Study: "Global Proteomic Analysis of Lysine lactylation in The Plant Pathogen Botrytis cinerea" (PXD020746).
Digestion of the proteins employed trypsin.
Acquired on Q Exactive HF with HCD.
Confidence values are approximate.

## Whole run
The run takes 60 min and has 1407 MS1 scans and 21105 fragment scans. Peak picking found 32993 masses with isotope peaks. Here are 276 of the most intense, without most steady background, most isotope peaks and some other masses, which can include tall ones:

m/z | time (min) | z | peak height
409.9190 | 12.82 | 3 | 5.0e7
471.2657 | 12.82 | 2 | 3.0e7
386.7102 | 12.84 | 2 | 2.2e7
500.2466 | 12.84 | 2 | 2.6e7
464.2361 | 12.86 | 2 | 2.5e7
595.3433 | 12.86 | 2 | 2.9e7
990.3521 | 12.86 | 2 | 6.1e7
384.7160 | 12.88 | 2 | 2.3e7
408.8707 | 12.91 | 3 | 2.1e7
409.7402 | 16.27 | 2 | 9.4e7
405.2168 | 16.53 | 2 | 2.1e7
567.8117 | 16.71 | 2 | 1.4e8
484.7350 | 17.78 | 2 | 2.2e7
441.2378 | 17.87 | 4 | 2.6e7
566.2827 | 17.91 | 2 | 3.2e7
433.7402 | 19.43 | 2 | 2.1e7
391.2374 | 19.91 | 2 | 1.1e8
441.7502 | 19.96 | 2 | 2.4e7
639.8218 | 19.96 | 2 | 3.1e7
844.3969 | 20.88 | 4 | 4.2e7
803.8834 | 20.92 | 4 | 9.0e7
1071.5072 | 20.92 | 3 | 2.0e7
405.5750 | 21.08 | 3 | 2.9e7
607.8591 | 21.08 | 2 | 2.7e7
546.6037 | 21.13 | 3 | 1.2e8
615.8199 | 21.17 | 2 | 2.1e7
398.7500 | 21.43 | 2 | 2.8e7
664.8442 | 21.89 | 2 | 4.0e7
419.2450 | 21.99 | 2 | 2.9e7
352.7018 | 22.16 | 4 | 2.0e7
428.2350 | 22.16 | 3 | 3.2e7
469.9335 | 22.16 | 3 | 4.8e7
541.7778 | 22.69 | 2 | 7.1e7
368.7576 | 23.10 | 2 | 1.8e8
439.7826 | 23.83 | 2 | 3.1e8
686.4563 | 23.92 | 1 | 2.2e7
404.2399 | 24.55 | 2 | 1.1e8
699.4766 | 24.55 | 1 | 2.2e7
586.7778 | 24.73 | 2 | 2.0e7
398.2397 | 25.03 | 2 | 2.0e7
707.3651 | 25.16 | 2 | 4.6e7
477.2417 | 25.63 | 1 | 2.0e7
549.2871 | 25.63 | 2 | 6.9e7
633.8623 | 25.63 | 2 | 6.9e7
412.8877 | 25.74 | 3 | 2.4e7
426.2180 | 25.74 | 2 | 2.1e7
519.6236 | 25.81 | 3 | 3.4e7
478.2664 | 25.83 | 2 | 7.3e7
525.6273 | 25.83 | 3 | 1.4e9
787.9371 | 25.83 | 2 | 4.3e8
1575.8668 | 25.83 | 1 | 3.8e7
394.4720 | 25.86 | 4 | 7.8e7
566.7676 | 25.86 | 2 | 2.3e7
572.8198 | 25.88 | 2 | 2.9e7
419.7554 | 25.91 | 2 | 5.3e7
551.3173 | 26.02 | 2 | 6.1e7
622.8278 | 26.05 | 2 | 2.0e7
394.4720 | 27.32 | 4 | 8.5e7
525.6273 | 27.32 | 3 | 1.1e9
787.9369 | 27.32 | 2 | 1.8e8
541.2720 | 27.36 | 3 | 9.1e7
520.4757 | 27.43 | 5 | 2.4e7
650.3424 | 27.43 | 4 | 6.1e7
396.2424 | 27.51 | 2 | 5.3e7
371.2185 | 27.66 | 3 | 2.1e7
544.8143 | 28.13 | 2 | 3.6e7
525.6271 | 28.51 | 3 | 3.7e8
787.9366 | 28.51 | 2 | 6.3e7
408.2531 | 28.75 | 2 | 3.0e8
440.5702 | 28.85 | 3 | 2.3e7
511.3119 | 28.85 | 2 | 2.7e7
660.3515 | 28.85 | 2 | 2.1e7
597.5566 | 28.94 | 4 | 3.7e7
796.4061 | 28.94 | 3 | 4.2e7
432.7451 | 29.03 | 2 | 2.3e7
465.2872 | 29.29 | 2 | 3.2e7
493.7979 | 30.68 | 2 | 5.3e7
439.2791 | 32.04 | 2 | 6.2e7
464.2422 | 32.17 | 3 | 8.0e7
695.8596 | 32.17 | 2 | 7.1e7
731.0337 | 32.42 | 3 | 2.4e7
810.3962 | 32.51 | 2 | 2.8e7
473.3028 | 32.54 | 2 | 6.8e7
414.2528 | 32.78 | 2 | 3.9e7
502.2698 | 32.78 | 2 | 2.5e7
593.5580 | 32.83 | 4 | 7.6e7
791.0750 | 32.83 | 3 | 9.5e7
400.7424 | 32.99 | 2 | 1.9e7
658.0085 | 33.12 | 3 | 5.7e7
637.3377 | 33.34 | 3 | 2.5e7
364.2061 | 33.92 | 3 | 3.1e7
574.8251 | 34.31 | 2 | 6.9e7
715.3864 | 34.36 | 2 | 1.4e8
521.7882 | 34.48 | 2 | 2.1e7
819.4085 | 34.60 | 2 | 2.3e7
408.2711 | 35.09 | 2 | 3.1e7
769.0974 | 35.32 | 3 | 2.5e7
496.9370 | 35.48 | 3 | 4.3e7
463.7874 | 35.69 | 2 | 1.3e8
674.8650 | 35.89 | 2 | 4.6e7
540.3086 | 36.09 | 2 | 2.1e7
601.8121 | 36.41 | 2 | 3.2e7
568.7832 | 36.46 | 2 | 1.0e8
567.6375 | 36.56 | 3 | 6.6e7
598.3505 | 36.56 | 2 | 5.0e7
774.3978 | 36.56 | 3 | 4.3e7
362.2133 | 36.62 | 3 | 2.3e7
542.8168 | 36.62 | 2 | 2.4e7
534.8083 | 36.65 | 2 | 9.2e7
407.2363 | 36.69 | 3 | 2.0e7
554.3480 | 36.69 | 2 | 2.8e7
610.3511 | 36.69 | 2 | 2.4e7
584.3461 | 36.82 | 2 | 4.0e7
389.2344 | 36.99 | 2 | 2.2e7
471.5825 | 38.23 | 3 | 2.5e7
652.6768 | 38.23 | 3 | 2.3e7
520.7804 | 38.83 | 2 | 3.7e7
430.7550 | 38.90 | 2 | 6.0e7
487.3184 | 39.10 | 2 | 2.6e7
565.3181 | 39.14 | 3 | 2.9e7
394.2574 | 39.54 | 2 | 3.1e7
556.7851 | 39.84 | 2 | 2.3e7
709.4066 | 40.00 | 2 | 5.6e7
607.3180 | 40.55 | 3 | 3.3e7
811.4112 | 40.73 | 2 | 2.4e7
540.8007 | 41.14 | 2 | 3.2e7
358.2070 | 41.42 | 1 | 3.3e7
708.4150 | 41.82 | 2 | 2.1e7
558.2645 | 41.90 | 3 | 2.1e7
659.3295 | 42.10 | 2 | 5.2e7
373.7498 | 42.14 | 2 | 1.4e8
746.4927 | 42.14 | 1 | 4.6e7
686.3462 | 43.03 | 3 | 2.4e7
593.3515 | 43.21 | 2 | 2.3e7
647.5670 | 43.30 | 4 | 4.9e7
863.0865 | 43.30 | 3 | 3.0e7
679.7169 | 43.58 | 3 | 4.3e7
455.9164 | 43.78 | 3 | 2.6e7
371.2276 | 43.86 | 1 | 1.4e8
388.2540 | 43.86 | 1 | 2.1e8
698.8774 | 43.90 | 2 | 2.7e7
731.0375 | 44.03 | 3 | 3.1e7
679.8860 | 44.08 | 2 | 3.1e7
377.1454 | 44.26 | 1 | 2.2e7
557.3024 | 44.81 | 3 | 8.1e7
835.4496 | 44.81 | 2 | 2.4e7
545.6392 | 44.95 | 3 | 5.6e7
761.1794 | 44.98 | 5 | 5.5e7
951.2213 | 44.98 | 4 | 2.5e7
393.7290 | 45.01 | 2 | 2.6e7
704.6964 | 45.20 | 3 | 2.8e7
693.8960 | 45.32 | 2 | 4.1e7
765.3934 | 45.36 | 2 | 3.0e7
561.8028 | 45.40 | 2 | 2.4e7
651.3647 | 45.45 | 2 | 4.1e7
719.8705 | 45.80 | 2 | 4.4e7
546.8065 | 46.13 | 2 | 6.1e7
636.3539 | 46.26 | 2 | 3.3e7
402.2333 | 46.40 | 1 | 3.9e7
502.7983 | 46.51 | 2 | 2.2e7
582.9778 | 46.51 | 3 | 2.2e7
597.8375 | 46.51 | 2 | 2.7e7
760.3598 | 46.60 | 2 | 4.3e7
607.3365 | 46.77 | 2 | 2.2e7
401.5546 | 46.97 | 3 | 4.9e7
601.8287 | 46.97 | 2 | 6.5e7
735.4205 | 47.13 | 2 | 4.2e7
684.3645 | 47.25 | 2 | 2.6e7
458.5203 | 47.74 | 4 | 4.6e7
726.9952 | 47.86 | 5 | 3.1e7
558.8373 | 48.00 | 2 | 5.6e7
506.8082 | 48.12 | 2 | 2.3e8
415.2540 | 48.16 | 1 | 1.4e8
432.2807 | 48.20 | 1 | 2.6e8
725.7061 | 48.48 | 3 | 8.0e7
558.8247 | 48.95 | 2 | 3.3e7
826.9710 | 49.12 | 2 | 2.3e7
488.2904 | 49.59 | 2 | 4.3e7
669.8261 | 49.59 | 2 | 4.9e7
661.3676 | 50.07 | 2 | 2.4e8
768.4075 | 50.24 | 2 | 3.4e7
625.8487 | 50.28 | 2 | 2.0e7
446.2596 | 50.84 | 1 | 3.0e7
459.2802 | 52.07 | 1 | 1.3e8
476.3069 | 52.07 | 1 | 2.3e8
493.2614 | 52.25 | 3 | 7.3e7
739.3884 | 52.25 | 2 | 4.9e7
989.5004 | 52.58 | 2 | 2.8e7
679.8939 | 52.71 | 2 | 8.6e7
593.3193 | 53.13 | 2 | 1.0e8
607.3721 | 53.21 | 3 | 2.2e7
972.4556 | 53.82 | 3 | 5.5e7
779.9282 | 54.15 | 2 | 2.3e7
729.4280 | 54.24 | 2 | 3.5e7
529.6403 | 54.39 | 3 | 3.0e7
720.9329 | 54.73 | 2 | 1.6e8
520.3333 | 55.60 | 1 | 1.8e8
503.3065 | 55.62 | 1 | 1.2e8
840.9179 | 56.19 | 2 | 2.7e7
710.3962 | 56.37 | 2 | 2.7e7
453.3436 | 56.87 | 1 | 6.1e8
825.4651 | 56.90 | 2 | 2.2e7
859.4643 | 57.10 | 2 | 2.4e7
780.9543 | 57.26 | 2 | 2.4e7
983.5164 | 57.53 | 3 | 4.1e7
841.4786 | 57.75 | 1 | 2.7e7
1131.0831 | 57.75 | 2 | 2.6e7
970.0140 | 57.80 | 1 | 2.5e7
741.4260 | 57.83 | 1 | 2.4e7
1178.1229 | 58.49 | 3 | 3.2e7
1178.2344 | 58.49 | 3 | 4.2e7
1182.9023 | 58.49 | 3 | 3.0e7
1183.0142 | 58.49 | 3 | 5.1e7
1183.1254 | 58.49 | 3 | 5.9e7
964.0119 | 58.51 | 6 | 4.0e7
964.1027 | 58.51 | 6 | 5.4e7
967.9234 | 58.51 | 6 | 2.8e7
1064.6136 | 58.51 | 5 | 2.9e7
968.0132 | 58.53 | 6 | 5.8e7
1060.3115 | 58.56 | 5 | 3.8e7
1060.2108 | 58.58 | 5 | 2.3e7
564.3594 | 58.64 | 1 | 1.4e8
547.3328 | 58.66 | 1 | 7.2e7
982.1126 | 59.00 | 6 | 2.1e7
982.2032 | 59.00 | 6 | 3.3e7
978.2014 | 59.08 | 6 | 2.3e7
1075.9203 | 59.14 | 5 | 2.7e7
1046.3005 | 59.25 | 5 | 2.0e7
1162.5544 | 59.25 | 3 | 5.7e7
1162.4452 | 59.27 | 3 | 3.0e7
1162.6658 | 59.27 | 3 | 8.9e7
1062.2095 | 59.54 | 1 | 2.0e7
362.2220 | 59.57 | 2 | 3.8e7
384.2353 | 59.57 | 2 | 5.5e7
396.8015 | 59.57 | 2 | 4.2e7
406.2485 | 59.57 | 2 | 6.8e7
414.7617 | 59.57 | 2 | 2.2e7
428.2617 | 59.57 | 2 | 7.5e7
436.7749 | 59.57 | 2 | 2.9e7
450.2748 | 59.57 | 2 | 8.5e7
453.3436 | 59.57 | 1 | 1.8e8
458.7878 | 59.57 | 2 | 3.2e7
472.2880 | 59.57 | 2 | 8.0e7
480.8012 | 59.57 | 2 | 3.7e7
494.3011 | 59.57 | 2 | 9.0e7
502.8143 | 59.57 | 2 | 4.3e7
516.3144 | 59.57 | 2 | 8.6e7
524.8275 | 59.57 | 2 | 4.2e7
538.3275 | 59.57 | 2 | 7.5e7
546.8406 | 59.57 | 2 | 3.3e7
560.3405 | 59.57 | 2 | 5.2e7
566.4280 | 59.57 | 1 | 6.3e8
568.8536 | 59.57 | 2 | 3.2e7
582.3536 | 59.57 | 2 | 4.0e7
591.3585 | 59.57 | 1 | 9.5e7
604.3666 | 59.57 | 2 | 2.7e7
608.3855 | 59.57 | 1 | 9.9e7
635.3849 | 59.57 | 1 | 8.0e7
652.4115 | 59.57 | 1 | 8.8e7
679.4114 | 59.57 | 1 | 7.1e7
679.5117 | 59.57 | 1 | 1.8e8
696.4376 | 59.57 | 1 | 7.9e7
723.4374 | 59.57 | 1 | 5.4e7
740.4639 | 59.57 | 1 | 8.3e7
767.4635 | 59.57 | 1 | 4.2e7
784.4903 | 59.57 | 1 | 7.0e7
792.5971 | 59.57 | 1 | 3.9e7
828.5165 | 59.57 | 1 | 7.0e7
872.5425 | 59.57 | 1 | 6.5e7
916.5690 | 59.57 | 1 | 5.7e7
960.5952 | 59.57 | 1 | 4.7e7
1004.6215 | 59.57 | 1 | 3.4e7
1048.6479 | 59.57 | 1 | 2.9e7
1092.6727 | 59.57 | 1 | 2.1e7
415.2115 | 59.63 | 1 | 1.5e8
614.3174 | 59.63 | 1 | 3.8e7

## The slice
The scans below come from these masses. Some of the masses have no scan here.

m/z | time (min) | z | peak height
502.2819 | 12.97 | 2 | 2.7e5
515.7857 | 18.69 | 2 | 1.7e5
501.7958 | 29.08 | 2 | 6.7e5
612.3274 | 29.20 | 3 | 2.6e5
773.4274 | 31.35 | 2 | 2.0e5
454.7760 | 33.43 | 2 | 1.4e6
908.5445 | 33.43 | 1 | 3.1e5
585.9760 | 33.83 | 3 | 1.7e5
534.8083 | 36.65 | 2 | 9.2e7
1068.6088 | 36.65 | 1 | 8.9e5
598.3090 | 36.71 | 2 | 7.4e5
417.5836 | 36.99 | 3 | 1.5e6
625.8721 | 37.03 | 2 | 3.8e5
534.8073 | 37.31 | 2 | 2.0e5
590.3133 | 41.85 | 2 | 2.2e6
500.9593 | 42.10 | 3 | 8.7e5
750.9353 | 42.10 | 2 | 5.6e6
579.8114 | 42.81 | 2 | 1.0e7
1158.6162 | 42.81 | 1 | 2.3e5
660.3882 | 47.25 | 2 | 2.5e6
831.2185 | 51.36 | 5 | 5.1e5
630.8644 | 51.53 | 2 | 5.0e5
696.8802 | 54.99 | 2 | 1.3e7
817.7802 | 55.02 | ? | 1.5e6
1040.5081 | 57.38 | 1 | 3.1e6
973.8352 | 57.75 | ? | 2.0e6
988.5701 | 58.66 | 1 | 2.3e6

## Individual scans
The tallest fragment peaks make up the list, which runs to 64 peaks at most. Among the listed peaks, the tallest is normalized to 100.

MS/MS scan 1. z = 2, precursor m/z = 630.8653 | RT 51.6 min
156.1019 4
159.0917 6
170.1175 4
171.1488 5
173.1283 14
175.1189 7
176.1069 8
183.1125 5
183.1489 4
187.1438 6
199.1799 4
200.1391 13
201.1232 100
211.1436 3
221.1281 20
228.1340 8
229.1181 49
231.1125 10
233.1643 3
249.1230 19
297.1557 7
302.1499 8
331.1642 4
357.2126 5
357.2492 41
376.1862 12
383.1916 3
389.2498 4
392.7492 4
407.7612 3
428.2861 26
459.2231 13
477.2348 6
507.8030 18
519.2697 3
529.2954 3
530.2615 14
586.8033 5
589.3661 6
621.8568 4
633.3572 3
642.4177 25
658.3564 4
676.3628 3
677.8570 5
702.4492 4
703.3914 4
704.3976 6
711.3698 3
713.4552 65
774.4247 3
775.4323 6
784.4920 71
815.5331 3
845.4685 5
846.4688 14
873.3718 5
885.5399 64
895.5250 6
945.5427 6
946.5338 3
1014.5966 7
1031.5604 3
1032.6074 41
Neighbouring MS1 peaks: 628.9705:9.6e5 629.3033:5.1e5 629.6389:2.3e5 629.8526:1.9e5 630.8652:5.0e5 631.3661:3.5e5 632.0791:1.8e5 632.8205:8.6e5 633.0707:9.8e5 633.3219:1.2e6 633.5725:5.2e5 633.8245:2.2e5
Peak labels: y3 357.2492 | y4 428.2861 | y5 642.4177 | y6 713.4552 | y7 784.4920 | y7++ 392.7492 | y8 885.5399 | y9 1032.6074 | b2 229.1181 | b3 376.1862 | b4 477.2348 | y9-H2O 1014.5966 | y9-H2O++ 507.8030 | b4-H2O 459.2231 | b5-H2O 530.2615 | a2 201.1232 | precursor-H2O++ 621.8568 | internal-PI-CO 183.1489 | internal-PI 211.1436 | internal-FT-CO 221.1281 | internal-FT-H2O 231.1125 | internal-FT 249.1230 | internal-AAK(hib) 357.2126
Putative peptide: DIFTAAK(hib)APIK (0.90)

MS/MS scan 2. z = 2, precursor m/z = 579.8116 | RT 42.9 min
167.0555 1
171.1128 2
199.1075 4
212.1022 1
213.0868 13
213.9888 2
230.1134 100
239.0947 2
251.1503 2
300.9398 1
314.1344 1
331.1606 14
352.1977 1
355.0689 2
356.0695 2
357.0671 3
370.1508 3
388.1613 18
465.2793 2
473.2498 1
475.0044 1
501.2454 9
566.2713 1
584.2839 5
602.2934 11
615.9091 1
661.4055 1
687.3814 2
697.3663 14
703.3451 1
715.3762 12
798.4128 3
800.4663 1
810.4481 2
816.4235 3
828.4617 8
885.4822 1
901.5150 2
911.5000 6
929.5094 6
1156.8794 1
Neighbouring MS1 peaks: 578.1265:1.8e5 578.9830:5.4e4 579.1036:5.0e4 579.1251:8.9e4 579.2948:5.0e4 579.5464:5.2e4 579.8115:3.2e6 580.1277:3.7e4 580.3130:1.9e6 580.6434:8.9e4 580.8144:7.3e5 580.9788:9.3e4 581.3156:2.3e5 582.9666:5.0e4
Peak labels: y2 230.1134 | y3 331.1606 | b3 388.1613 | b4 501.2454 | b5 602.2934 | b6 715.3762 | b7 828.4617 | b8 929.5094 | y2-H2O 212.1022 | y2-NH3 213.0868 | y3-NH3 314.1344 | b3-H2O 370.1508 | b5-H2O 584.2839 | b6-H2O 697.3663 | b7-H2O 810.4481 | b8-H2O 911.5000 | a4 473.2498 | a6 687.3814 | a7 800.4663 | a8 901.5150 | internal-TP-CO 171.1128 | internal-TP 199.1075 | internal-HI 251.1503 | internal-HIT 352.1977 | internal-HITL 465.2793
Putative peptide: SYHITLITPN (0.99)

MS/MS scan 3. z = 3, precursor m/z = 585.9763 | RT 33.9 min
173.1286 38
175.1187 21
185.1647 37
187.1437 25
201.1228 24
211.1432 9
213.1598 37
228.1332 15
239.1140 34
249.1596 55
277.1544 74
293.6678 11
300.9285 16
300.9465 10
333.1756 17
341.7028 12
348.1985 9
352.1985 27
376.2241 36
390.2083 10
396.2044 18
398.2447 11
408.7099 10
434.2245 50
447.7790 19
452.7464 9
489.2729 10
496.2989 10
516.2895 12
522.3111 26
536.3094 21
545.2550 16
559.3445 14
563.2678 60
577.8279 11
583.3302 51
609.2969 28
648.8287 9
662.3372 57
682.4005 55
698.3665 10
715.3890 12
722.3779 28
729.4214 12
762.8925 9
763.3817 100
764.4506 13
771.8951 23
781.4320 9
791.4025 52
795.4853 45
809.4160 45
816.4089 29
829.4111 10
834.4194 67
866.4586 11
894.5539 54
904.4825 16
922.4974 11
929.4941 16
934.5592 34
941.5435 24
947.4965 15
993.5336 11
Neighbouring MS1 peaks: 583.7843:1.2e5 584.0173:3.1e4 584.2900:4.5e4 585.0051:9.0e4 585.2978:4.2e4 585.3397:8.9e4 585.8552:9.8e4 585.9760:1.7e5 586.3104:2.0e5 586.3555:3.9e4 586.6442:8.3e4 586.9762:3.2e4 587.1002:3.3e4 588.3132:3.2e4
Peak labels: y3 333.1756 | y4 434.2245 | y5 563.2678 | y6 662.3372 | y7 763.3817 | y8 834.4194 | y9 947.4965 | b3 352.1985 | b5 609.2969 | b6 722.3779 | b7 809.4160 | b8 922.4974 | b9 993.5336 | y5-H2O 545.2550 | y8-H2O 816.4089 | y8-H2O++ 408.7099 | y9-H2O 929.4941 | b7-H2O 791.4025 | b7-H2O++ 396.2044 | b8-H2O 904.4825 | b8-H2O++ 452.7464 | a2 187.1437 | internal-LS-CO 173.1286 | internal-LS 201.1228
Putative peptide: TLHEQLSLATVETGEK (0.99)

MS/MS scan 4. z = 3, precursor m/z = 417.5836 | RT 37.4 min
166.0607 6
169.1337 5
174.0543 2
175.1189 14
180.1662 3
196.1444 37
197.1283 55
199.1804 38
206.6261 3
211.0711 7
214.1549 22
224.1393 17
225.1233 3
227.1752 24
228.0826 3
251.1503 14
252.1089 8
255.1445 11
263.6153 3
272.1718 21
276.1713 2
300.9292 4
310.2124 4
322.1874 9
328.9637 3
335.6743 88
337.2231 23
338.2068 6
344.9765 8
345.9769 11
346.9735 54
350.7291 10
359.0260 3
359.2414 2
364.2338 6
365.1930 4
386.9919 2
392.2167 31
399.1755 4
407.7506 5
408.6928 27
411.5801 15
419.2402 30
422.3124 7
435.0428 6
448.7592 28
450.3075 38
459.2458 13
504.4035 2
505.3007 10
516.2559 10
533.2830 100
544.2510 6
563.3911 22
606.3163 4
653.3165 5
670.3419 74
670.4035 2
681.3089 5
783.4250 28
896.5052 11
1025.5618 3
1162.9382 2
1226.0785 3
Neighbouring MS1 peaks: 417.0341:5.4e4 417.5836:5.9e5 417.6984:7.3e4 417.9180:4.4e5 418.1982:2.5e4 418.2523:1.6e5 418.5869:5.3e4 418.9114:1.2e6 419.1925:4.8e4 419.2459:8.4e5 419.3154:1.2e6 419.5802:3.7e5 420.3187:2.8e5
Peak labels: y1 175.1189 | y2 272.1718 | y3 419.2402 | y4 533.2830 | y5 670.3419 | y5++ 335.6743 | y6 783.4250 | y6++ 392.2167 | y7 896.5052 | y7++ 448.7592 | y8++ 505.3007 | y2-NH3 255.1445 | y4-NH3 516.2559 | y5-NH3 653.3165 | b2-H2O 224.1393 | b2-NH3 225.1233 | b3-H2O 337.2231 | b3-NH3 338.2068 | b4-H2O 450.3075 | b5-H2O 563.3911 | b6-H2O++ 350.7291 | b7-H2O++ 407.7506 | a2 214.1549 | precursor-H2O+++ 411.5801 | internal-II-CO 199.1804 | internal-II 227.1752 | internal-IH 251.1503 | internal-HN 252.1089 | internal-LIH 364.2338 | internal-IHN 365.1930 | internal-HNF 399.1755
Putative peptide: QIILIHNFPR (0.99)

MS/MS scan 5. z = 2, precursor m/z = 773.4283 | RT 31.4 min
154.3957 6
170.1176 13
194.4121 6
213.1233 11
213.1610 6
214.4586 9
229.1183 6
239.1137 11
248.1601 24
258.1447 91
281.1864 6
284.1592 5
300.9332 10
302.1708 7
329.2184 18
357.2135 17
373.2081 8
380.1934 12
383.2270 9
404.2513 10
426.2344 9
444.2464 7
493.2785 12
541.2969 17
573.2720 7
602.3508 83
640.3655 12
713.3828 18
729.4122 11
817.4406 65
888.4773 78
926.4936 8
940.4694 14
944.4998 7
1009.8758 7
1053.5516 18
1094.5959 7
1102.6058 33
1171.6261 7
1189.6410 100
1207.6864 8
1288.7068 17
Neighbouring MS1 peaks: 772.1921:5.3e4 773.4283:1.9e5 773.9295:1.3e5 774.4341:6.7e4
Peak labels: y2 248.1601 | y4 404.2513 | y6 602.3508 | y8 817.4406 | y9 888.4773 | y10 1102.6058 | y11 1189.6410 | y12 1288.7068 | b3 258.1447 | b4 357.2135 | b5 444.2464 | b7 729.4122 | b9 944.4998 | y3-H2O 329.2184 | y7-NH3 713.3828 | y11-H2O 1171.6261 | b5-H2O 426.2344 | b6-H2O 640.3655 | b9-H2O 926.4936 | internal-LV 213.1610 | internal-SK(hib)-H2O 284.1592 | internal-SK(hib) 302.1708 | internal-SK(hib)A 373.2081
Putative peptide: SGLVSK(hib)ASQPTGVTK (0.90)

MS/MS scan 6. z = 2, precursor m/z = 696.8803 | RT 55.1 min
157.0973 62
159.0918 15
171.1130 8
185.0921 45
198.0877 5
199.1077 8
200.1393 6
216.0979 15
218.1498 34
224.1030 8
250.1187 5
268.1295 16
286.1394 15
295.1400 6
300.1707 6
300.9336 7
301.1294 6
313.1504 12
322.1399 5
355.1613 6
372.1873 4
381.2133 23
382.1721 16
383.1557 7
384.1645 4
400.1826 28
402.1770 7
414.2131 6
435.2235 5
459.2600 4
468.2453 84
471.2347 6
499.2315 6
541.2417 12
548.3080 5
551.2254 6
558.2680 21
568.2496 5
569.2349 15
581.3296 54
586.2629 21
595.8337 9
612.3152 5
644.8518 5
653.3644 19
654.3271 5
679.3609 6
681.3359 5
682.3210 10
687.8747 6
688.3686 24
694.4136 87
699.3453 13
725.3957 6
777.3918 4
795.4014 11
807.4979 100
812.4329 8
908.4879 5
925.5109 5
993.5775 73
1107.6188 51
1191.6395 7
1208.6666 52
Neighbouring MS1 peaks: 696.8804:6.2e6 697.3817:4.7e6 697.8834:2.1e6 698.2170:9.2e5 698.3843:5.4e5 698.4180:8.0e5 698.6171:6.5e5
Peak labels: y2 218.1498 | y3 381.2133 | y4 468.2453 | y5 581.3296 | y6 694.4136 | y7 807.4979 | y8 993.5775 | y9 1107.6188 | y10 1208.6666 | y11++ 653.3644 | b2 185.0921 | b3 286.1394 | b4 400.1826 | b5 586.2629 | b6 699.3453 | b7 812.4329 | b8 925.5109 | y2-H2O 200.1393 | y10-NH3 1191.6395 | y10-H2O++ 595.8337 | y11-NH3++ 644.8518 | b3-H2O 268.1295 | b4-H2O 382.1721 | b4-NH3 383.1557 | b5-H2O 568.2496 | b5-NH3 569.2349 | b6-H2O 681.3359 | b6-NH3 682.3210 | b7-NH3 795.4014 | b8-NH3 908.4879 | a2 157.0973 | a4 372.1873 | a5 558.2680 | precursor-H2O++ 687.8747 | precursor-NH3++ 688.3686 | internal-PT-CO 171.1130 | internal-TN-H2O 198.0877 | internal-PT 199.1077 | internal-TN 216.0979 | internal-PTN-H2O 295.1400 | internal-WL 300.1707 | internal-NW 301.1294 | internal-PTN 313.1504 | internal-SYA 322.1399 | internal-TNW-H2O 384.1645 | internal-TNW 402.1770 | internal-NWL 414.2131 | internal-ISYA 435.2235 | internal-PTNW 499.2315 | internal-PTNWL 612.3152 | internal-PTNWLL 725.3957 | imm(W) 159.0918
Putative peptide: SPTNWLLISYAK (0.99)

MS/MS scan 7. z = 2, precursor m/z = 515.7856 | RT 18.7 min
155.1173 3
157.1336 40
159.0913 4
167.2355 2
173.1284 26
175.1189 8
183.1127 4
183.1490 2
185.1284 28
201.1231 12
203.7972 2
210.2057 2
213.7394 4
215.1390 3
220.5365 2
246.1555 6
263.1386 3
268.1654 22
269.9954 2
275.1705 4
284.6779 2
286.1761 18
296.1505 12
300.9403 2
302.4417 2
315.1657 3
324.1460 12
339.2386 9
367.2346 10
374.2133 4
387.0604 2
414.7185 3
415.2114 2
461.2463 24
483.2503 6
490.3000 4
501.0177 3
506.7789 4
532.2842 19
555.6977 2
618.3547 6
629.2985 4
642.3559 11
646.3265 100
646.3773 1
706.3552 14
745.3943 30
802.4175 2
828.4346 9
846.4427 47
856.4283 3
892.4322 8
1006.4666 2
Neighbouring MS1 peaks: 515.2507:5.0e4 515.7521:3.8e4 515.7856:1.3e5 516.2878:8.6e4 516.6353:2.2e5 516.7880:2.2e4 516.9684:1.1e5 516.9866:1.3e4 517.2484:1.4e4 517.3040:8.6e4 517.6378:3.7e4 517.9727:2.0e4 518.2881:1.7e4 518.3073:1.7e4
Peak labels: y1 175.1189 | y2 246.1555 | y3 374.2133 | y4 461.2463 | y5 532.2842 | y6 646.3265 | y7 745.3943 | y8 846.4427 | b2 185.1284 | b3 286.1761 | y6-NH3 629.2985 | y8-H2O 828.4346 | y8-H2O++ 414.7185 | y8-NH3++ 415.2114 | b3-H2O 268.1654 | b4-H2O 367.2346 | a2 157.1336 | precursor-H2O++ 506.7789 | internal-TV-CO 173.1284 | internal-TV-H2O 183.1127 | internal-TV 201.1231 | internal-LT 215.1390 | internal-TVN 315.1657
Putative peptide: ALTVNASQAR (0.99)

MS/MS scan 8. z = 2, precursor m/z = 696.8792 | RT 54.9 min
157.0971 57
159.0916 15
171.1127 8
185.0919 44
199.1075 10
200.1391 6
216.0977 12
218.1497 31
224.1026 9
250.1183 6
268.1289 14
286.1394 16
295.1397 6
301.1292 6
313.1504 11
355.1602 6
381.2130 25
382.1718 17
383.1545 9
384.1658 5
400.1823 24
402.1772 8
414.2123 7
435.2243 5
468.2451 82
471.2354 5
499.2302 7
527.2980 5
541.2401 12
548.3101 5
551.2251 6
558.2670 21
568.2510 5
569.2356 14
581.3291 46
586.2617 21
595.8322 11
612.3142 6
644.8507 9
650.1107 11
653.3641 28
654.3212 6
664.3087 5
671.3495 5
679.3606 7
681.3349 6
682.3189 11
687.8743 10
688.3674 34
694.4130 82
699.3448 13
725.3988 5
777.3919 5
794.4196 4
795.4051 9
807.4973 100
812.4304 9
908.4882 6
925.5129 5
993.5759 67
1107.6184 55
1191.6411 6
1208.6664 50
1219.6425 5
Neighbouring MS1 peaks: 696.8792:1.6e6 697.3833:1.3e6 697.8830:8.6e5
Same precursor as scan 6 and at about the same time. The peaks in common include scan 6's y4, y5, y6, y7, y8, y9, y10 and y11++.
Peak labels: y2 218.1497 | y3 381.2130 | y4 468.2451 | y5 581.3291 | y6 694.4130 | y7 807.4973 | y8 993.5759 | y9 1107.6184 | y10 1208.6664 | y11++ 653.3641 | b2 185.0919 | b3 286.1394 | b4 400.1823 | b5 586.2617 | b6 699.3448 | b7 812.4304 | b8 925.5129 | y2-H2O 200.1391 | y10-NH3 1191.6411 | y10-H2O++ 595.8322 | y11-NH3++ 644.8507 | b3-H2O 268.1289 | b4-H2O 382.1718 | b4-NH3 383.1545 | b5-H2O 568.2510 | b5-NH3 569.2356 | b6-H2O 681.3349 | b6-NH3 682.3189 | b7-H2O 794.4196 | b7-NH3 795.4051 | b8-NH3 908.4882 | a2 157.0971 | a5 558.2670 | a6 671.3495 | precursor-H2O++ 687.8743 | precursor-NH3++ 688.3674 | internal-PT-CO 171.1127 | internal-PT 199.1075 | internal-TN 216.0977 | internal-PTN-H2O 295.1397 | internal-NW 301.1292 | internal-PTN 313.1504 | internal-TNW-H2O 384.1658 | internal-TNW 402.1772 | internal-NWL 414.2123 | internal-ISYA 435.2243 | internal-PTNW 499.2302 | internal-NWLL 527.2980 | internal-PTNWL 612.3142 | internal-PTNWLL 725.3988 | imm(W) 159.0916
Putative peptide: SPTNWLLISYAK (0.99)

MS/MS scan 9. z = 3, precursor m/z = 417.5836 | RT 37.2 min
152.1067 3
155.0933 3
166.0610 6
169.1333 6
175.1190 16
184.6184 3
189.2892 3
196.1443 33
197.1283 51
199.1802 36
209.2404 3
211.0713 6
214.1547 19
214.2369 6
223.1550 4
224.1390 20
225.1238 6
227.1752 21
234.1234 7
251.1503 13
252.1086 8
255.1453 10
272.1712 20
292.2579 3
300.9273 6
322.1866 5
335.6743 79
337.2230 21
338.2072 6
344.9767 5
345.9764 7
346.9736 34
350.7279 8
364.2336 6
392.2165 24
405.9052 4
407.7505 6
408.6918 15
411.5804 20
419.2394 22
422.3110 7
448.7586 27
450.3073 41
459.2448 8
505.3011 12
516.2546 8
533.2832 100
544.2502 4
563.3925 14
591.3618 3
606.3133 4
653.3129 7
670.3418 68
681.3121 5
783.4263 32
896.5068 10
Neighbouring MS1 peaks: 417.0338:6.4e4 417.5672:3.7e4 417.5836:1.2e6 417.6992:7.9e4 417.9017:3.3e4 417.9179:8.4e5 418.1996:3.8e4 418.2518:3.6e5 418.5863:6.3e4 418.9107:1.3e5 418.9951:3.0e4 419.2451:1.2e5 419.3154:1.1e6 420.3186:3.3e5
Same precursor as scan 4 and at about the same time. The peaks in common include that scan's y4, y5, y5++, y6, y6++, y7, y7++ and y8++.
Peak labels: y1 175.1190 | y2 272.1712 | y3 419.2394 | y4 533.2832 | y5 670.3418 | y5++ 335.6743 | y6 783.4263 | y6++ 392.2165 | y7 896.5068 | y7++ 448.7586 | y8++ 505.3011 | y2-NH3 255.1453 | y4-NH3 516.2546 | y5-NH3 653.3129 | b2-H2O 224.1390 | b2-NH3 225.1238 | b3-H2O 337.2230 | b3-NH3 338.2072 | b4-H2O 450.3073 | b5-H2O 563.3925 | b6-H2O++ 350.7279 | b7-H2O++ 407.7505 | a2 214.1547 | precursor-H2O+++ 411.5804 | internal-II-CO 199.1802 | internal-IH-CO 223.1550 | internal-II 227.1752 | internal-IH 251.1503 | internal-HN 252.1086 | internal-LIH 364.2336
Putative peptide: QIILIHNFPR (0.99)

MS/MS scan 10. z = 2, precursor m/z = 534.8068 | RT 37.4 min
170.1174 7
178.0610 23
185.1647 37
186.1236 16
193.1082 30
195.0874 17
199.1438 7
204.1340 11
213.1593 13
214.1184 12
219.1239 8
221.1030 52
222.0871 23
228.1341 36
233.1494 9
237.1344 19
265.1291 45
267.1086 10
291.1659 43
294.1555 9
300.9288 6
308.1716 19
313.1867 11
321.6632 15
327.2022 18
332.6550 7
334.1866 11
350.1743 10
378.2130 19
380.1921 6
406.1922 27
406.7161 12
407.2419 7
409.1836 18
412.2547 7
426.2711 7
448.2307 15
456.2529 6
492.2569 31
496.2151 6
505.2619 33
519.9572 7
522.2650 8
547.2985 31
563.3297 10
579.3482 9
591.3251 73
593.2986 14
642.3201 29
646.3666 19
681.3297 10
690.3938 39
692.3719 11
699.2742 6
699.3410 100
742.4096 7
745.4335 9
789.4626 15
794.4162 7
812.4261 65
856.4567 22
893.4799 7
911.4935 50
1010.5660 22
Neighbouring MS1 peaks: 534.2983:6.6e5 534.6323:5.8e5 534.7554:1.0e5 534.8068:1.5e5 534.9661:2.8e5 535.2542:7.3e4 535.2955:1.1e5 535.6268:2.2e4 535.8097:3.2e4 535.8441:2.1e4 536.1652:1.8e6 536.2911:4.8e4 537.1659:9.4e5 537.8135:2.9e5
Peak labels: y4 579.3482 | y5 742.4096 | y6 856.4567 | b2 213.1593 | b3 327.2022 | a2 185.1647
Putative peptide: VINYFAK(hib)K (0.20); else VINYFAKK(hib) (0.05); else anything else (0.75)
These differ only in where the modification sits.

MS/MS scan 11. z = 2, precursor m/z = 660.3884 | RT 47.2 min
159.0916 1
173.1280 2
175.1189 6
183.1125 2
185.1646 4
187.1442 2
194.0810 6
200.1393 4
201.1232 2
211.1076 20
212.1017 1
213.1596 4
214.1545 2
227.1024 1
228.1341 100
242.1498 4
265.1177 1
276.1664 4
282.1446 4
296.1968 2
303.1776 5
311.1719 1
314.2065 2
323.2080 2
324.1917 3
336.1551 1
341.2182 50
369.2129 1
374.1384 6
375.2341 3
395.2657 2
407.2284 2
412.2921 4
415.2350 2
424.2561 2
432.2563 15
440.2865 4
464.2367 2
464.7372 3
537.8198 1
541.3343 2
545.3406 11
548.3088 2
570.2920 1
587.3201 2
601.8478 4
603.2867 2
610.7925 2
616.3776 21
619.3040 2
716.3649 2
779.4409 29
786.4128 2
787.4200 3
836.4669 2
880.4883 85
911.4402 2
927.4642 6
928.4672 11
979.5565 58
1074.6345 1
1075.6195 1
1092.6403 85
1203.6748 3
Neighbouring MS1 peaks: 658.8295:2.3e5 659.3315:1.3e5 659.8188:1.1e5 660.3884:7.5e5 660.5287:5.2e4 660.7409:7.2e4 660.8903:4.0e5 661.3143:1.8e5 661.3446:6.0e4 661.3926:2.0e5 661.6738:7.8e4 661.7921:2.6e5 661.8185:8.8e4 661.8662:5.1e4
Peak labels: y1 175.1189 | y2 276.1664 | y3 375.2341 | y4 432.2563 | y5 545.3406 | y6 616.3776 | y7 779.4409 | y8 880.4883 | y9 979.5565 | y10 1092.6403 | b2 228.1341 | b3 341.2182 | b4 440.2865 | b5 541.3343 | y10-H2O 1074.6345 | y10-NH3 1075.6195 | y10-H2O++ 537.8198 | y11-NH3 1203.6748 | y11-H2O++ 601.8478 | b2-NH3 211.1076 | b3-H2O 323.2080 | b3-NH3 324.1917 | a2 200.1393 | a4 412.2921 | internal-VT-CO 173.1280 | internal-VT-H2O 183.1125 | internal-LV-CO 185.1646 | internal-VT 201.1232 | internal-LV 213.1596 | internal-QL-CO 214.1545 | internal-QL 242.1498 | internal-TY 265.1177 | internal-LVT-H2O 296.1968 | internal-LVT 314.2065 | internal-TYA 336.1551
Putative peptide: VQLVTYAIGVTR (0.99)

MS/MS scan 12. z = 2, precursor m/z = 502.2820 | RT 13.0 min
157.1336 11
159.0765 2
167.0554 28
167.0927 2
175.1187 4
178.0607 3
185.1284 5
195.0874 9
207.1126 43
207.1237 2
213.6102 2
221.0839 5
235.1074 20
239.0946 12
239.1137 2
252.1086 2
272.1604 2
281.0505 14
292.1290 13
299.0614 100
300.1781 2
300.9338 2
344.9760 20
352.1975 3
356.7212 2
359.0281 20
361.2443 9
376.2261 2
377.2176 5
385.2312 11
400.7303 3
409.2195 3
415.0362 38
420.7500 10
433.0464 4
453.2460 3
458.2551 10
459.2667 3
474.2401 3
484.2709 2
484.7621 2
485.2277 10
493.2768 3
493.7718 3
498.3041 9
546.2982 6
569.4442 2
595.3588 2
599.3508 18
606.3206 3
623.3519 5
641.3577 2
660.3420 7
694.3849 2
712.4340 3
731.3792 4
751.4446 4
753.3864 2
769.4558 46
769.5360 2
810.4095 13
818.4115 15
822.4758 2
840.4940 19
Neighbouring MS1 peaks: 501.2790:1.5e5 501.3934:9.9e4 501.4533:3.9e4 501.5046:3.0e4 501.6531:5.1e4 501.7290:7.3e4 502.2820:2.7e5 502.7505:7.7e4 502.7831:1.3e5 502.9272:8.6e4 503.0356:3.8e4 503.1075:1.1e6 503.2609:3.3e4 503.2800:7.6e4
Peak labels: y2 361.2443 | y3 498.3041 | y4 599.3508 | y4++ 300.1781 | y5 712.4340 | y5++ 356.7212 | y6 769.4558 | y6++ 385.2312 | y7 840.4940 | y7++ 420.7500 | b2 235.1074 | b3 292.1290 | y6-H2O 751.4446 | y6-H2O++ 376.2261 | y7-H2O 822.4758 | a2 207.1126 | precursor-H2O++ 493.2768 | precursor-NH3++ 493.7718 | internal-GLT 272.1604 | internal-LTH 352.1975 | internal-GLTH 409.2195 | internal-THK(hib) 453.2460
Putative peptide: YAGLTHK(hib)K (0.85); else anything else (0.15)

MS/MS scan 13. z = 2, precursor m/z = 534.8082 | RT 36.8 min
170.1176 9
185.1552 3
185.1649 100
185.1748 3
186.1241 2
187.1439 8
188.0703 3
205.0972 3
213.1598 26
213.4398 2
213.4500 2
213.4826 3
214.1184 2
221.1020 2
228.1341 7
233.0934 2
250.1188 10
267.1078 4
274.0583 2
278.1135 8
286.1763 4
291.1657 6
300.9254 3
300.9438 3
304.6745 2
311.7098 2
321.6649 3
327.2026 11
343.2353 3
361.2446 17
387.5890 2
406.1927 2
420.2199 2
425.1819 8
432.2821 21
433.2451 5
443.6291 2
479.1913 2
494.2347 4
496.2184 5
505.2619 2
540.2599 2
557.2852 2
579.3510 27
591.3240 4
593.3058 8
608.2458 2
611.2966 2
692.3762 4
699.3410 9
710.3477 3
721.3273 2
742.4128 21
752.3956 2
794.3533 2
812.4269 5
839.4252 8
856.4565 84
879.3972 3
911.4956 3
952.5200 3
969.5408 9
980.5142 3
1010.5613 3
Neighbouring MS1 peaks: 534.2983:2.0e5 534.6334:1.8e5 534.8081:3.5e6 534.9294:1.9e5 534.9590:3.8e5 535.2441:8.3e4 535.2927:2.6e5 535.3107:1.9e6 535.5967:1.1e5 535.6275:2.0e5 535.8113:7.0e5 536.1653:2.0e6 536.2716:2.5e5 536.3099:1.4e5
Peak labels: y2 361.2446 | y3 432.2821 | y4 579.3510 | y5 742.4128 | y6 856.4565 | y7 969.5408 | b2 213.1598 | b3 327.2026 | y2-H2O 343.2353 | y6-NH3 839.4252 | y6-NH3++ 420.2199 | y7-NH3 952.5200 | a2 185.1649 | internal-IN 228.1341 | internal-NY-CO 250.1188 | internal-NY 278.1135 | internal-AK(hib) 286.1763 | internal-NYF 425.1819 | internal-FAK(hib) 433.2451 | internal-NYFA 496.2184
Putative peptide: VINYFAK(hib)K (0.85); else anything else (0.15)

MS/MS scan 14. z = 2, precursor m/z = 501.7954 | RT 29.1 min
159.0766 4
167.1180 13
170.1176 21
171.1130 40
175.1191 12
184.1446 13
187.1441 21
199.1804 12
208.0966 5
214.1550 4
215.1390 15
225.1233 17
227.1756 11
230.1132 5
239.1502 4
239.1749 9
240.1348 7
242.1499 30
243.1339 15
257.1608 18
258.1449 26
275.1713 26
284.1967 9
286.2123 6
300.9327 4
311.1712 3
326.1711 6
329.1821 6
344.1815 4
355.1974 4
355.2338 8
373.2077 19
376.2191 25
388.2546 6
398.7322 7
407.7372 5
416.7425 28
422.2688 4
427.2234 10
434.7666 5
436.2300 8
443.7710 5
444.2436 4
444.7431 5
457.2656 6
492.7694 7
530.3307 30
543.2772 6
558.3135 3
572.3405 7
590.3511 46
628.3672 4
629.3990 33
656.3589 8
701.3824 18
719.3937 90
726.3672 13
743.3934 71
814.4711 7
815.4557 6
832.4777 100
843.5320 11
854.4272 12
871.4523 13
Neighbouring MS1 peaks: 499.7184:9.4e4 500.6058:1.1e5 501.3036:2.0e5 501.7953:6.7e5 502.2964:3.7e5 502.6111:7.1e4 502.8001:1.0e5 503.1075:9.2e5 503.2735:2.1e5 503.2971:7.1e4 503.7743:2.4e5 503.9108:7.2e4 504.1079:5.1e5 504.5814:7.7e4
Peak labels: y2 275.1713 | y3 376.2191 | y4 590.3511 | y5 719.3937 | y6 832.4777 | y6++ 416.7425 | b2 171.1130 | b3 284.1967 | y2-H2O 257.1608 | y2-NH3 258.1449 | y4-H2O 572.3405 | y5-H2O 701.3824 | y6-H2O 814.4711 | y6-NH3 815.4557 | y6-H2O++ 407.7372 | internal-LL-CO 199.1804 | internal-LE-CO 215.1390 | internal-LE-H2O 225.1233 | internal-LL 227.1756 | internal-TQ 230.1132 | internal-LE 243.1339 | internal-EK(hib)-H2O 326.1711 | internal-EK(hib) 344.1815 | internal-K(hib)TQ 444.2436 | internal-LEK(hib) 457.2656 | internal-LEK(hib)T 558.3135
Putative peptide: GLLEK(hib)TQK (0.90)

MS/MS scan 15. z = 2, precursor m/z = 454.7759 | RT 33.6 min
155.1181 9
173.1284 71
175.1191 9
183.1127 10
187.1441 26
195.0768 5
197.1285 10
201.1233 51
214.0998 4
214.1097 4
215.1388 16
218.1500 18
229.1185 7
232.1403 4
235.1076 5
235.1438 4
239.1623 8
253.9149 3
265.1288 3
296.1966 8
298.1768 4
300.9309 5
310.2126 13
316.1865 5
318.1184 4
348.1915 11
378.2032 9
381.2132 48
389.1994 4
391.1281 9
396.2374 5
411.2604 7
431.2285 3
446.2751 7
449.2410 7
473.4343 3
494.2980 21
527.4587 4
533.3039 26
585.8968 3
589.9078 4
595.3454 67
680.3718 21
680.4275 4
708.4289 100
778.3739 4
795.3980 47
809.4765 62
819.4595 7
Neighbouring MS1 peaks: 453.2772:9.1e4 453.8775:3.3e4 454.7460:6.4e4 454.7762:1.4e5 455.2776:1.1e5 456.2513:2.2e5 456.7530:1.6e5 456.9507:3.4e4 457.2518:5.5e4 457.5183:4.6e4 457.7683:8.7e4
Peak labels: y2 218.1500 | y3 381.2132 | y4 494.2980 | y5 595.3454 | y5++ 298.1768 | y6 708.4289 | y7 809.4765 | b2 201.1233 | y7-H2O++ 396.2374 | b2-H2O 183.1127 | b3-H2O 296.1966 | a2 173.1284 | internal-TI-CO 187.1441 | internal-TI-H2O 197.1285 | internal-TI 215.1388 | internal-YA 235.1076 | internal-TIT 316.1865 | internal-IYA 348.1915 | internal-TIY 378.2032 | internal-TIYA 449.2410
Putative peptide: VTITIYAK (0.99)

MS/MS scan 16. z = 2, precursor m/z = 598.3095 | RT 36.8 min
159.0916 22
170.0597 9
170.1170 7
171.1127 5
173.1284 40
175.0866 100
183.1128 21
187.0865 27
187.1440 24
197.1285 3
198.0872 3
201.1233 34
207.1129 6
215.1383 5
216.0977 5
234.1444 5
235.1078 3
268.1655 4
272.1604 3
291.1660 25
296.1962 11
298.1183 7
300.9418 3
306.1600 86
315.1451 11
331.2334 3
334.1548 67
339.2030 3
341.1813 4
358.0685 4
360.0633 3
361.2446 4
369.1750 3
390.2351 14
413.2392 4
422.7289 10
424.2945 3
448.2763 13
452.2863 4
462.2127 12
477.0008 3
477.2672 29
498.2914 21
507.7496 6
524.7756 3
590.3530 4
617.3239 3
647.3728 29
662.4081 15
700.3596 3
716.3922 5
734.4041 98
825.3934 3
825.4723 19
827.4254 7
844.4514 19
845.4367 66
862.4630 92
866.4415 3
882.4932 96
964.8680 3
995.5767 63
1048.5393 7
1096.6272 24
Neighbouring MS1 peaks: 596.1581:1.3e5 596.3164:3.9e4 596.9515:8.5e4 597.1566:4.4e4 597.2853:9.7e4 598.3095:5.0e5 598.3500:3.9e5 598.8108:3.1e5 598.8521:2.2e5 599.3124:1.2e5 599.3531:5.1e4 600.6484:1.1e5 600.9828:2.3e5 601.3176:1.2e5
Peak labels: y2 234.1444 | y3 291.1660 | y4 390.2351 | y5 477.2672 | y6 590.3530 | y7 647.3728 | y8 734.4041 | y9 862.4630 | y10 1048.5393 | y10++ 524.7756 | b2 334.1548 | b3 462.2127 | y8-H2O 716.3922 | y9-H2O 844.4514 | y9-NH3 845.4367 | y9-H2O++ 422.7289 | a2 306.1600 | internal-GI 171.1127 | internal-IS-CO 173.1284 | internal-IS-H2O 183.1128 | internal-QS-H2O 198.0872 | internal-IS 201.1233 | internal-QS 216.0977 | internal-WQ 315.1451 | imm(W) 159.0916
Putative peptide: FWQSGISVGSK (0.99)

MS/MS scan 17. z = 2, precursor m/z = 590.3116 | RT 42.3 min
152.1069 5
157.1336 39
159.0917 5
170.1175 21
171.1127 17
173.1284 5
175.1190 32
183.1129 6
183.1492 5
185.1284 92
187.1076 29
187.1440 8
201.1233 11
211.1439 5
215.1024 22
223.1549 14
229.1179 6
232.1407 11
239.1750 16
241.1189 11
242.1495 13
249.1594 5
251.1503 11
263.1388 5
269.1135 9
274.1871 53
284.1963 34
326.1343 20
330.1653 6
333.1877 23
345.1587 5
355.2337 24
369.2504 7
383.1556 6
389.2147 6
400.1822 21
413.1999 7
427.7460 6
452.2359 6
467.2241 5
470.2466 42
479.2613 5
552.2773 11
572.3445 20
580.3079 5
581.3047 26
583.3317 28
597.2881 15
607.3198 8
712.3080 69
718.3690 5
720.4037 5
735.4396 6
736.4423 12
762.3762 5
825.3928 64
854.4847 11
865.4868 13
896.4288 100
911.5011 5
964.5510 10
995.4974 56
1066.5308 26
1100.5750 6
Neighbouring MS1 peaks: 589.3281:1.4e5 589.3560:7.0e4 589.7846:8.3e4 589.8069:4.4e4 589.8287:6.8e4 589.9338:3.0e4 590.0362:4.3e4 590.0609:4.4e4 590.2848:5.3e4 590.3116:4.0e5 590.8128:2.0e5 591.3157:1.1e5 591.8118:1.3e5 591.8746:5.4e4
Peak labels: y1 175.1190 | y2 274.1871 | y3 389.2147 | y4 552.2773 | y5 712.3080 | y6 825.3928 | y6++ 413.1999 | y7 896.4288 | y8 995.4974 | y9 1066.5308 | b2 185.1284 | b3 284.1963 | b4 355.2337 | a2 157.1336 | precursor-H2O++ 581.3047 | internal-AV 171.1127 | internal-DV-CO 187.1076 | internal-DV 215.1024 | internal-AVA 242.1495 | internal-AIC(cam) 345.1587
Putative peptide: IAVAIC(cam)YDVR (0.99)

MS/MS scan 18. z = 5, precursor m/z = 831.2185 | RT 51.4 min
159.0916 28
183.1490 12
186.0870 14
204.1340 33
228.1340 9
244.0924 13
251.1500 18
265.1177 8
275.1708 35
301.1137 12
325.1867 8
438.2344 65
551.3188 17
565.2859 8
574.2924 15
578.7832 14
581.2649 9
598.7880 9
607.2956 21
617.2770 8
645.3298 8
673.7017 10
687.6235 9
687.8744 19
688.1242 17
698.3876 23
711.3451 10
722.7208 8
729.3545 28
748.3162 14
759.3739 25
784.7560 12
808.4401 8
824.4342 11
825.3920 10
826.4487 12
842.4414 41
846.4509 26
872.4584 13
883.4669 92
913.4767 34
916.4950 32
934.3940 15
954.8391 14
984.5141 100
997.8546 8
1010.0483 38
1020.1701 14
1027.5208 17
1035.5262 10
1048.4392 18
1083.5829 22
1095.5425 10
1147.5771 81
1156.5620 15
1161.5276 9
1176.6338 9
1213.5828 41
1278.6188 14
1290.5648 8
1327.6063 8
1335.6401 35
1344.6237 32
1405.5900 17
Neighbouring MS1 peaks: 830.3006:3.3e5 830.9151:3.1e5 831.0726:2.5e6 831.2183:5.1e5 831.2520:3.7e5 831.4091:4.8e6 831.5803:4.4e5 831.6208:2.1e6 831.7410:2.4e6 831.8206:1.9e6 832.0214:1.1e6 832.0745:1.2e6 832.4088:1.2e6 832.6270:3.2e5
Peak labels: y20++ 1010.0483 | y20+++ 673.7017 | y21++ 1083.5829 | y21+++ 722.7208 | y23++ 1176.6338 | y23+++ 784.7560 | y24+++ 808.4401 | y25+++ 846.4509 | y27+++ 916.4950 | y28+++ 954.8391 | y29+++ 997.8546 | b5 617.2770 | b6 748.3162 | b7 934.3940 | b8 1048.4392 | b9 1161.5276 | b9++ 581.2649 | b10 1290.5648 | b11 1405.5900 | internal-PIN 325.1867 | imm(W) 159.0916
Putative peptide: TKEEEMWNLEDPINASVFPGHQGGPHNHTITALAVALK (0.90)
Likely also present: LHTETFIANEGMYTGQFIYAGK, charge 3, m/z 831.07; its peaks: y2 204.1340 | b2 251.1500 | y3 275.1708 | y4 438.2344 | y5 551.3188 | y6 698.3876 | b6 729.3545 | y7 826.4487 | b7 842.4414 | y8 883.4669 | b8 913.4767 | y9 984.5141 | b9 1027.5208 | y10 1147.5771 | b10 1156.5620 | b11 1213.5828 | y11 1278.6188 | y12 1335.6401 | b12 1344.6237

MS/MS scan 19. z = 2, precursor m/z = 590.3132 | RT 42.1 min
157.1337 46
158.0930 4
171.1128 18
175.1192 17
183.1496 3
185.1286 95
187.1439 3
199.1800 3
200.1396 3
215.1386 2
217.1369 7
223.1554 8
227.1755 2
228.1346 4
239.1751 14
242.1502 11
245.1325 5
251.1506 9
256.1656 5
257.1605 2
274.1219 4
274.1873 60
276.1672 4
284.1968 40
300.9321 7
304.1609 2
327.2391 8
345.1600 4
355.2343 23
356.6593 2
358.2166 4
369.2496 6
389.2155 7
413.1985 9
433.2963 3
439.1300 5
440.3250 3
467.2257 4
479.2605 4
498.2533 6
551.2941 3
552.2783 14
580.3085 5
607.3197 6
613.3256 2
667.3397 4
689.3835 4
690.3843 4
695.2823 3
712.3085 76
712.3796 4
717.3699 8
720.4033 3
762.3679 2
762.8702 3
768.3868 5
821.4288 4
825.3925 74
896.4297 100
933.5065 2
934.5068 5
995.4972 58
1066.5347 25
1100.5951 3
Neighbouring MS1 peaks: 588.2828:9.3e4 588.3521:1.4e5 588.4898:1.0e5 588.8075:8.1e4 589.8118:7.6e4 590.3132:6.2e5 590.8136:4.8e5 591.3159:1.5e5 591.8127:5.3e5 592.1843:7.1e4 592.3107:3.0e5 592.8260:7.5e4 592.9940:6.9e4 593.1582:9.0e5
The same precursor as scan 17 and at about the same time. Shared peaks include that scan's y3, y4, y5, y6, y6++, y7, y8 and y9.
Peak labels: y1 175.1192 | y2 274.1873 | y3 389.2155 | y4 552.2783 | y5 712.3085 | y5++ 356.6593 | y6 825.3925 | y6++ 413.1985 | y7 896.4297 | y8 995.4972 | y8++ 498.2533 | y9 1066.5347 | b2 185.1286 | b3 284.1968 | b4 355.2343 | y1-NH3 158.0930 | y2-NH3 257.1605 | y5-NH3 695.2823 | a2 157.1337 | a4 327.2391 | internal-AV 171.1128 | internal-AVA 242.1502 | internal-IC(cam) 274.1219 | internal-AIC(cam) 345.1600 | internal-C(cam)YD 439.1300
Putative peptide: IAVAIC(cam)YDVR (0.99)

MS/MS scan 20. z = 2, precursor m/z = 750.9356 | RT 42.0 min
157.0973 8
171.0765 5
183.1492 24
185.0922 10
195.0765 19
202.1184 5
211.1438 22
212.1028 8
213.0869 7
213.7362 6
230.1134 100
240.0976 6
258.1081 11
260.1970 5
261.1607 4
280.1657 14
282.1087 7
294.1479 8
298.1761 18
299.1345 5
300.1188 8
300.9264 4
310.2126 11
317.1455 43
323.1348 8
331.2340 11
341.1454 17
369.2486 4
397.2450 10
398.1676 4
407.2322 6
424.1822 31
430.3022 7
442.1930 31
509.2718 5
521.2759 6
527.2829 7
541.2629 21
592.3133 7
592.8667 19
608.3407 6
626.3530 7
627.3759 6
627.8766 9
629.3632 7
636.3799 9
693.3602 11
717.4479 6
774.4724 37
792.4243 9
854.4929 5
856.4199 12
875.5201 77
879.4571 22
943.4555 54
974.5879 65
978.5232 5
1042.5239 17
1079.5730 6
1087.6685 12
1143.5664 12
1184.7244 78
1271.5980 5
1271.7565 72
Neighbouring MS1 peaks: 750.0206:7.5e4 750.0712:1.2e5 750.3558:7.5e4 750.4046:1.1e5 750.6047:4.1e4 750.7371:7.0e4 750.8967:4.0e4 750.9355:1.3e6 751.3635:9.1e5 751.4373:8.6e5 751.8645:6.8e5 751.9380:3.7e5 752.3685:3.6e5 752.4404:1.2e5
Peak labels: y2 260.1970 | y3 331.2340 | y4 430.3022 | y7 717.4479 | y8 774.4724 | y9 875.5201 | y10 974.5879 | y11 1087.6685 | y12 1184.7244 | y12++ 592.8667 | y13 1271.7565 | y13++ 636.3799 | b2 230.1134 | b3 317.1455 | b5 527.2829 | b6 626.3530 | y13-H2O++ 627.3759 | b2-H2O 212.1028 | b2-NH3 213.0869 | b3-H2O 299.1345 | b3-NH3 300.1188 | b5-H2O 509.2718 | b6-H2O 608.3407 | a2 202.1184 | internal-SP-CO 157.0973 | internal-PI-CO 183.1492 | internal-SP 185.0922 | internal-PI 211.1438 | internal-SPI-H2O 280.1657 | internal-SPI 298.1761 | internal-PIV 310.2126 | internal-SPIV 397.2450 | y13-H2O++ M+1 627.8766
Putative peptide: TQSPIVTGTSVVALK (0.99)

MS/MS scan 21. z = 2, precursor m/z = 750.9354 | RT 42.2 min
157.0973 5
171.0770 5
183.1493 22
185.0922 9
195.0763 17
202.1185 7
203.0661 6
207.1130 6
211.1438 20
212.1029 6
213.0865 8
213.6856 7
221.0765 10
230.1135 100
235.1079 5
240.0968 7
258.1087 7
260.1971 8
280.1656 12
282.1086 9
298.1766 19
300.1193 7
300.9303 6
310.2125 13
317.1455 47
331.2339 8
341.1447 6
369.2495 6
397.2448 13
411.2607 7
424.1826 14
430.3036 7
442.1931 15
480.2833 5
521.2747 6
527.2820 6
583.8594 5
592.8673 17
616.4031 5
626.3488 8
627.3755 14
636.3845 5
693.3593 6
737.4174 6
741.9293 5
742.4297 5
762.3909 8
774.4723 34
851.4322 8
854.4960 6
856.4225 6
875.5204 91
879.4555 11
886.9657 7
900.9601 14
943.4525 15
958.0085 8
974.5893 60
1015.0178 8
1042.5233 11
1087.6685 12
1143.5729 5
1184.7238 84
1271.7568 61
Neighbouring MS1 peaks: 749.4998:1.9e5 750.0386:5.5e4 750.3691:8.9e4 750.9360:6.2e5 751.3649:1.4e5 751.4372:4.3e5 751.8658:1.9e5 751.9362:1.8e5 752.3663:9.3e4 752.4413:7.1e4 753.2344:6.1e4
The same precursor as scan 20 and at about the same time. Shared peaks include that scan's y8, y9, y10, y11, y12, y12++, y13 and y13++.
Peak labels: y2 260.1971 | y3 331.2339 | y4 430.3036 | y6 616.4031 | y8 774.4723 | y9 875.5204 | y10 974.5893 | y11 1087.6685 | y12 1184.7238 | y12++ 592.8673 | y13 1271.7568 | y13++ 636.3845 | b2 230.1135 | b3 317.1455 | b5 527.2820 | b6 626.3488 | y12-H2O++ 583.8594 | y13-H2O++ 627.3755 | b2-H2O 212.1029 | b2-NH3 213.0865 | b3-NH3 300.1193 | a2 202.1185 | precursor-H2O++ 741.9293 | internal-SP-CO 157.0973 | internal-PI-CO 183.1493 | internal-SP 185.0922 | internal-PI 211.1438 | internal-SPI-H2O 280.1656 | internal-SPI 298.1766 | internal-PIV 310.2125 | internal-SPIV 397.2448 | internal-PIVT 411.2607 | precursor-H2O++ M+1 742.4297
Putative peptide: TQSPIVTGTSVVALK (0.99)

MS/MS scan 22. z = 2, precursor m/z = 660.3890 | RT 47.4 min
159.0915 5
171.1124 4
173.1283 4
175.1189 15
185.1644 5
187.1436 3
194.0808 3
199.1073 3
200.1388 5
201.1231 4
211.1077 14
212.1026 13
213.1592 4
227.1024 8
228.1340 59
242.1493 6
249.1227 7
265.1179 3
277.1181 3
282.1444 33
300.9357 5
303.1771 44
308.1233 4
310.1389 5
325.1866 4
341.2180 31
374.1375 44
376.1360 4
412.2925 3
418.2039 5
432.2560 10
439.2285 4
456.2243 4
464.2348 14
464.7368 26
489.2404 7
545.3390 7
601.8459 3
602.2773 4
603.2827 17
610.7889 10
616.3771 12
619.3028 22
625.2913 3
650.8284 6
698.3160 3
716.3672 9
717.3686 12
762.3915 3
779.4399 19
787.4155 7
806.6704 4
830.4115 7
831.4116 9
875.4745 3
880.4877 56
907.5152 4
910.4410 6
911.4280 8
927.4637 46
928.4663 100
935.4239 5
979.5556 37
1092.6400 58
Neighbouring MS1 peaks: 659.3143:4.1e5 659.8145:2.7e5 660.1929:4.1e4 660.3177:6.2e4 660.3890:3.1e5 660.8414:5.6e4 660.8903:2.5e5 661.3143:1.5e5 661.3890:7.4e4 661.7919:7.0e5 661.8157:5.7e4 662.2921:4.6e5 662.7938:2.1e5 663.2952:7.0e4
The same precursor as scan 11 and at about the same time. The peaks in common include that scan's y1, y4, y5, y6, y7, y8, y9 and y10.
Peak labels: y1 175.1189 | y4 432.2560 | y5 545.3390 | y6 616.3771 | y7 779.4399 | y8 880.4877 | y9 979.5556 | y10 1092.6400 | b2 228.1340 | b3 341.2180 | y11-H2O++ 601.8459 | b2-NH3 211.1077 | a2 200.1388 | internal-AIG 242.1493
Putative peptide: VQLVTYAIGVTR (0.99)

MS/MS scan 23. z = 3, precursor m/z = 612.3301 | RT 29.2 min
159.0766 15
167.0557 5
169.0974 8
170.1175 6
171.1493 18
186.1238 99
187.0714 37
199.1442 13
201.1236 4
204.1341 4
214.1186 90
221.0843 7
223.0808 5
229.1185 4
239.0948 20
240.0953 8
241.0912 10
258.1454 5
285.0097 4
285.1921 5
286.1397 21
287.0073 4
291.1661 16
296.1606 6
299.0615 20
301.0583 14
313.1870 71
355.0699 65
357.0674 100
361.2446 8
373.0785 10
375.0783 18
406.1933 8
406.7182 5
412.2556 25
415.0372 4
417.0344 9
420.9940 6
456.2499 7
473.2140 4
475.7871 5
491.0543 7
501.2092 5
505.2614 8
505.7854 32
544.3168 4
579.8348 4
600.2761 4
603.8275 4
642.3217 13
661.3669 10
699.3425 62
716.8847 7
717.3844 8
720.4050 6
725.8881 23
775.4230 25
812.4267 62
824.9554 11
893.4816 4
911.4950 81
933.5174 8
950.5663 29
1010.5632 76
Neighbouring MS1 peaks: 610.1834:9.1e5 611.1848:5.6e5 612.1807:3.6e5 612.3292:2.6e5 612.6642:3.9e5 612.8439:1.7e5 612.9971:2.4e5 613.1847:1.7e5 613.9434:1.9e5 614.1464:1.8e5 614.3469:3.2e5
Peak labels: y2 361.2446 | y7 950.5663 | y7++ 475.7871 | y8++ 544.3168 | y9++ 579.8348 | y10++ 661.3669 | y11++ 725.8881 | y12++ 775.4230 | y13++ 824.9554 | b2 187.0714 | b3 286.1397 | y11-H2O++ 716.8847 | a2 159.0766 | a3 258.1454 | y11-H2O++ M+1 717.3844
Putative peptide: GEVVEYAHPHELLKK(hib) (0.45); else GEVVEYAHPHELLK(hib)K (0.45)
These differ only in where the modification sits.

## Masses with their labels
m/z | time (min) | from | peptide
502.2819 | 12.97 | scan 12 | YAGLTHK(hib)K
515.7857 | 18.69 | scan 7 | ALTVNASQAR
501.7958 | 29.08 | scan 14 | GLLEK(hib)TQK
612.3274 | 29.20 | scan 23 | GEVVEYAHPHELLKK(hib) (site uncertain)
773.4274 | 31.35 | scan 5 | SGLVSK(hib)ASQPTGVTK
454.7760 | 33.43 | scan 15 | VTITIYAK
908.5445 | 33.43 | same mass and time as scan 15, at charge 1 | VTITIYAK
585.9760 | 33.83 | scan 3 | TLHEQLSLATVETGEK
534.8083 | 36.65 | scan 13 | VINYFAK(hib)K
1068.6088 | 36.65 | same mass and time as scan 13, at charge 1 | VINYFAK(hib)K
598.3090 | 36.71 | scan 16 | FWQSGISVGSK
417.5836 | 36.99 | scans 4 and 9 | QIILIHNFPR
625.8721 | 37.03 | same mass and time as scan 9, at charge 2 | QIILIHNFPR
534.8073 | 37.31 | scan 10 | VINYFAK(hib)K (only a guess)
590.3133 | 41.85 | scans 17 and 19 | IAVAIC(cam)YDVR
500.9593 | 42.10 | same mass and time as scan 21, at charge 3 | TQSPIVTGTSVVALK
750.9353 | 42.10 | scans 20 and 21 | TQSPIVTGTSVVALK
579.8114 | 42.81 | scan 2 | SYHITLITPN
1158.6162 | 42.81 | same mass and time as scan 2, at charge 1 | SYHITLITPN
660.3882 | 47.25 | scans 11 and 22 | VQLVTYAIGVTR
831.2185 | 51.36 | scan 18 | TKEEEMWNLEDPINASVFPGHQGGPHNHTITALAVALK
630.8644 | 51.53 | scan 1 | DIFTAAK(hib)APIK
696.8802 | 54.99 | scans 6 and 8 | SPTNWLLISYAK
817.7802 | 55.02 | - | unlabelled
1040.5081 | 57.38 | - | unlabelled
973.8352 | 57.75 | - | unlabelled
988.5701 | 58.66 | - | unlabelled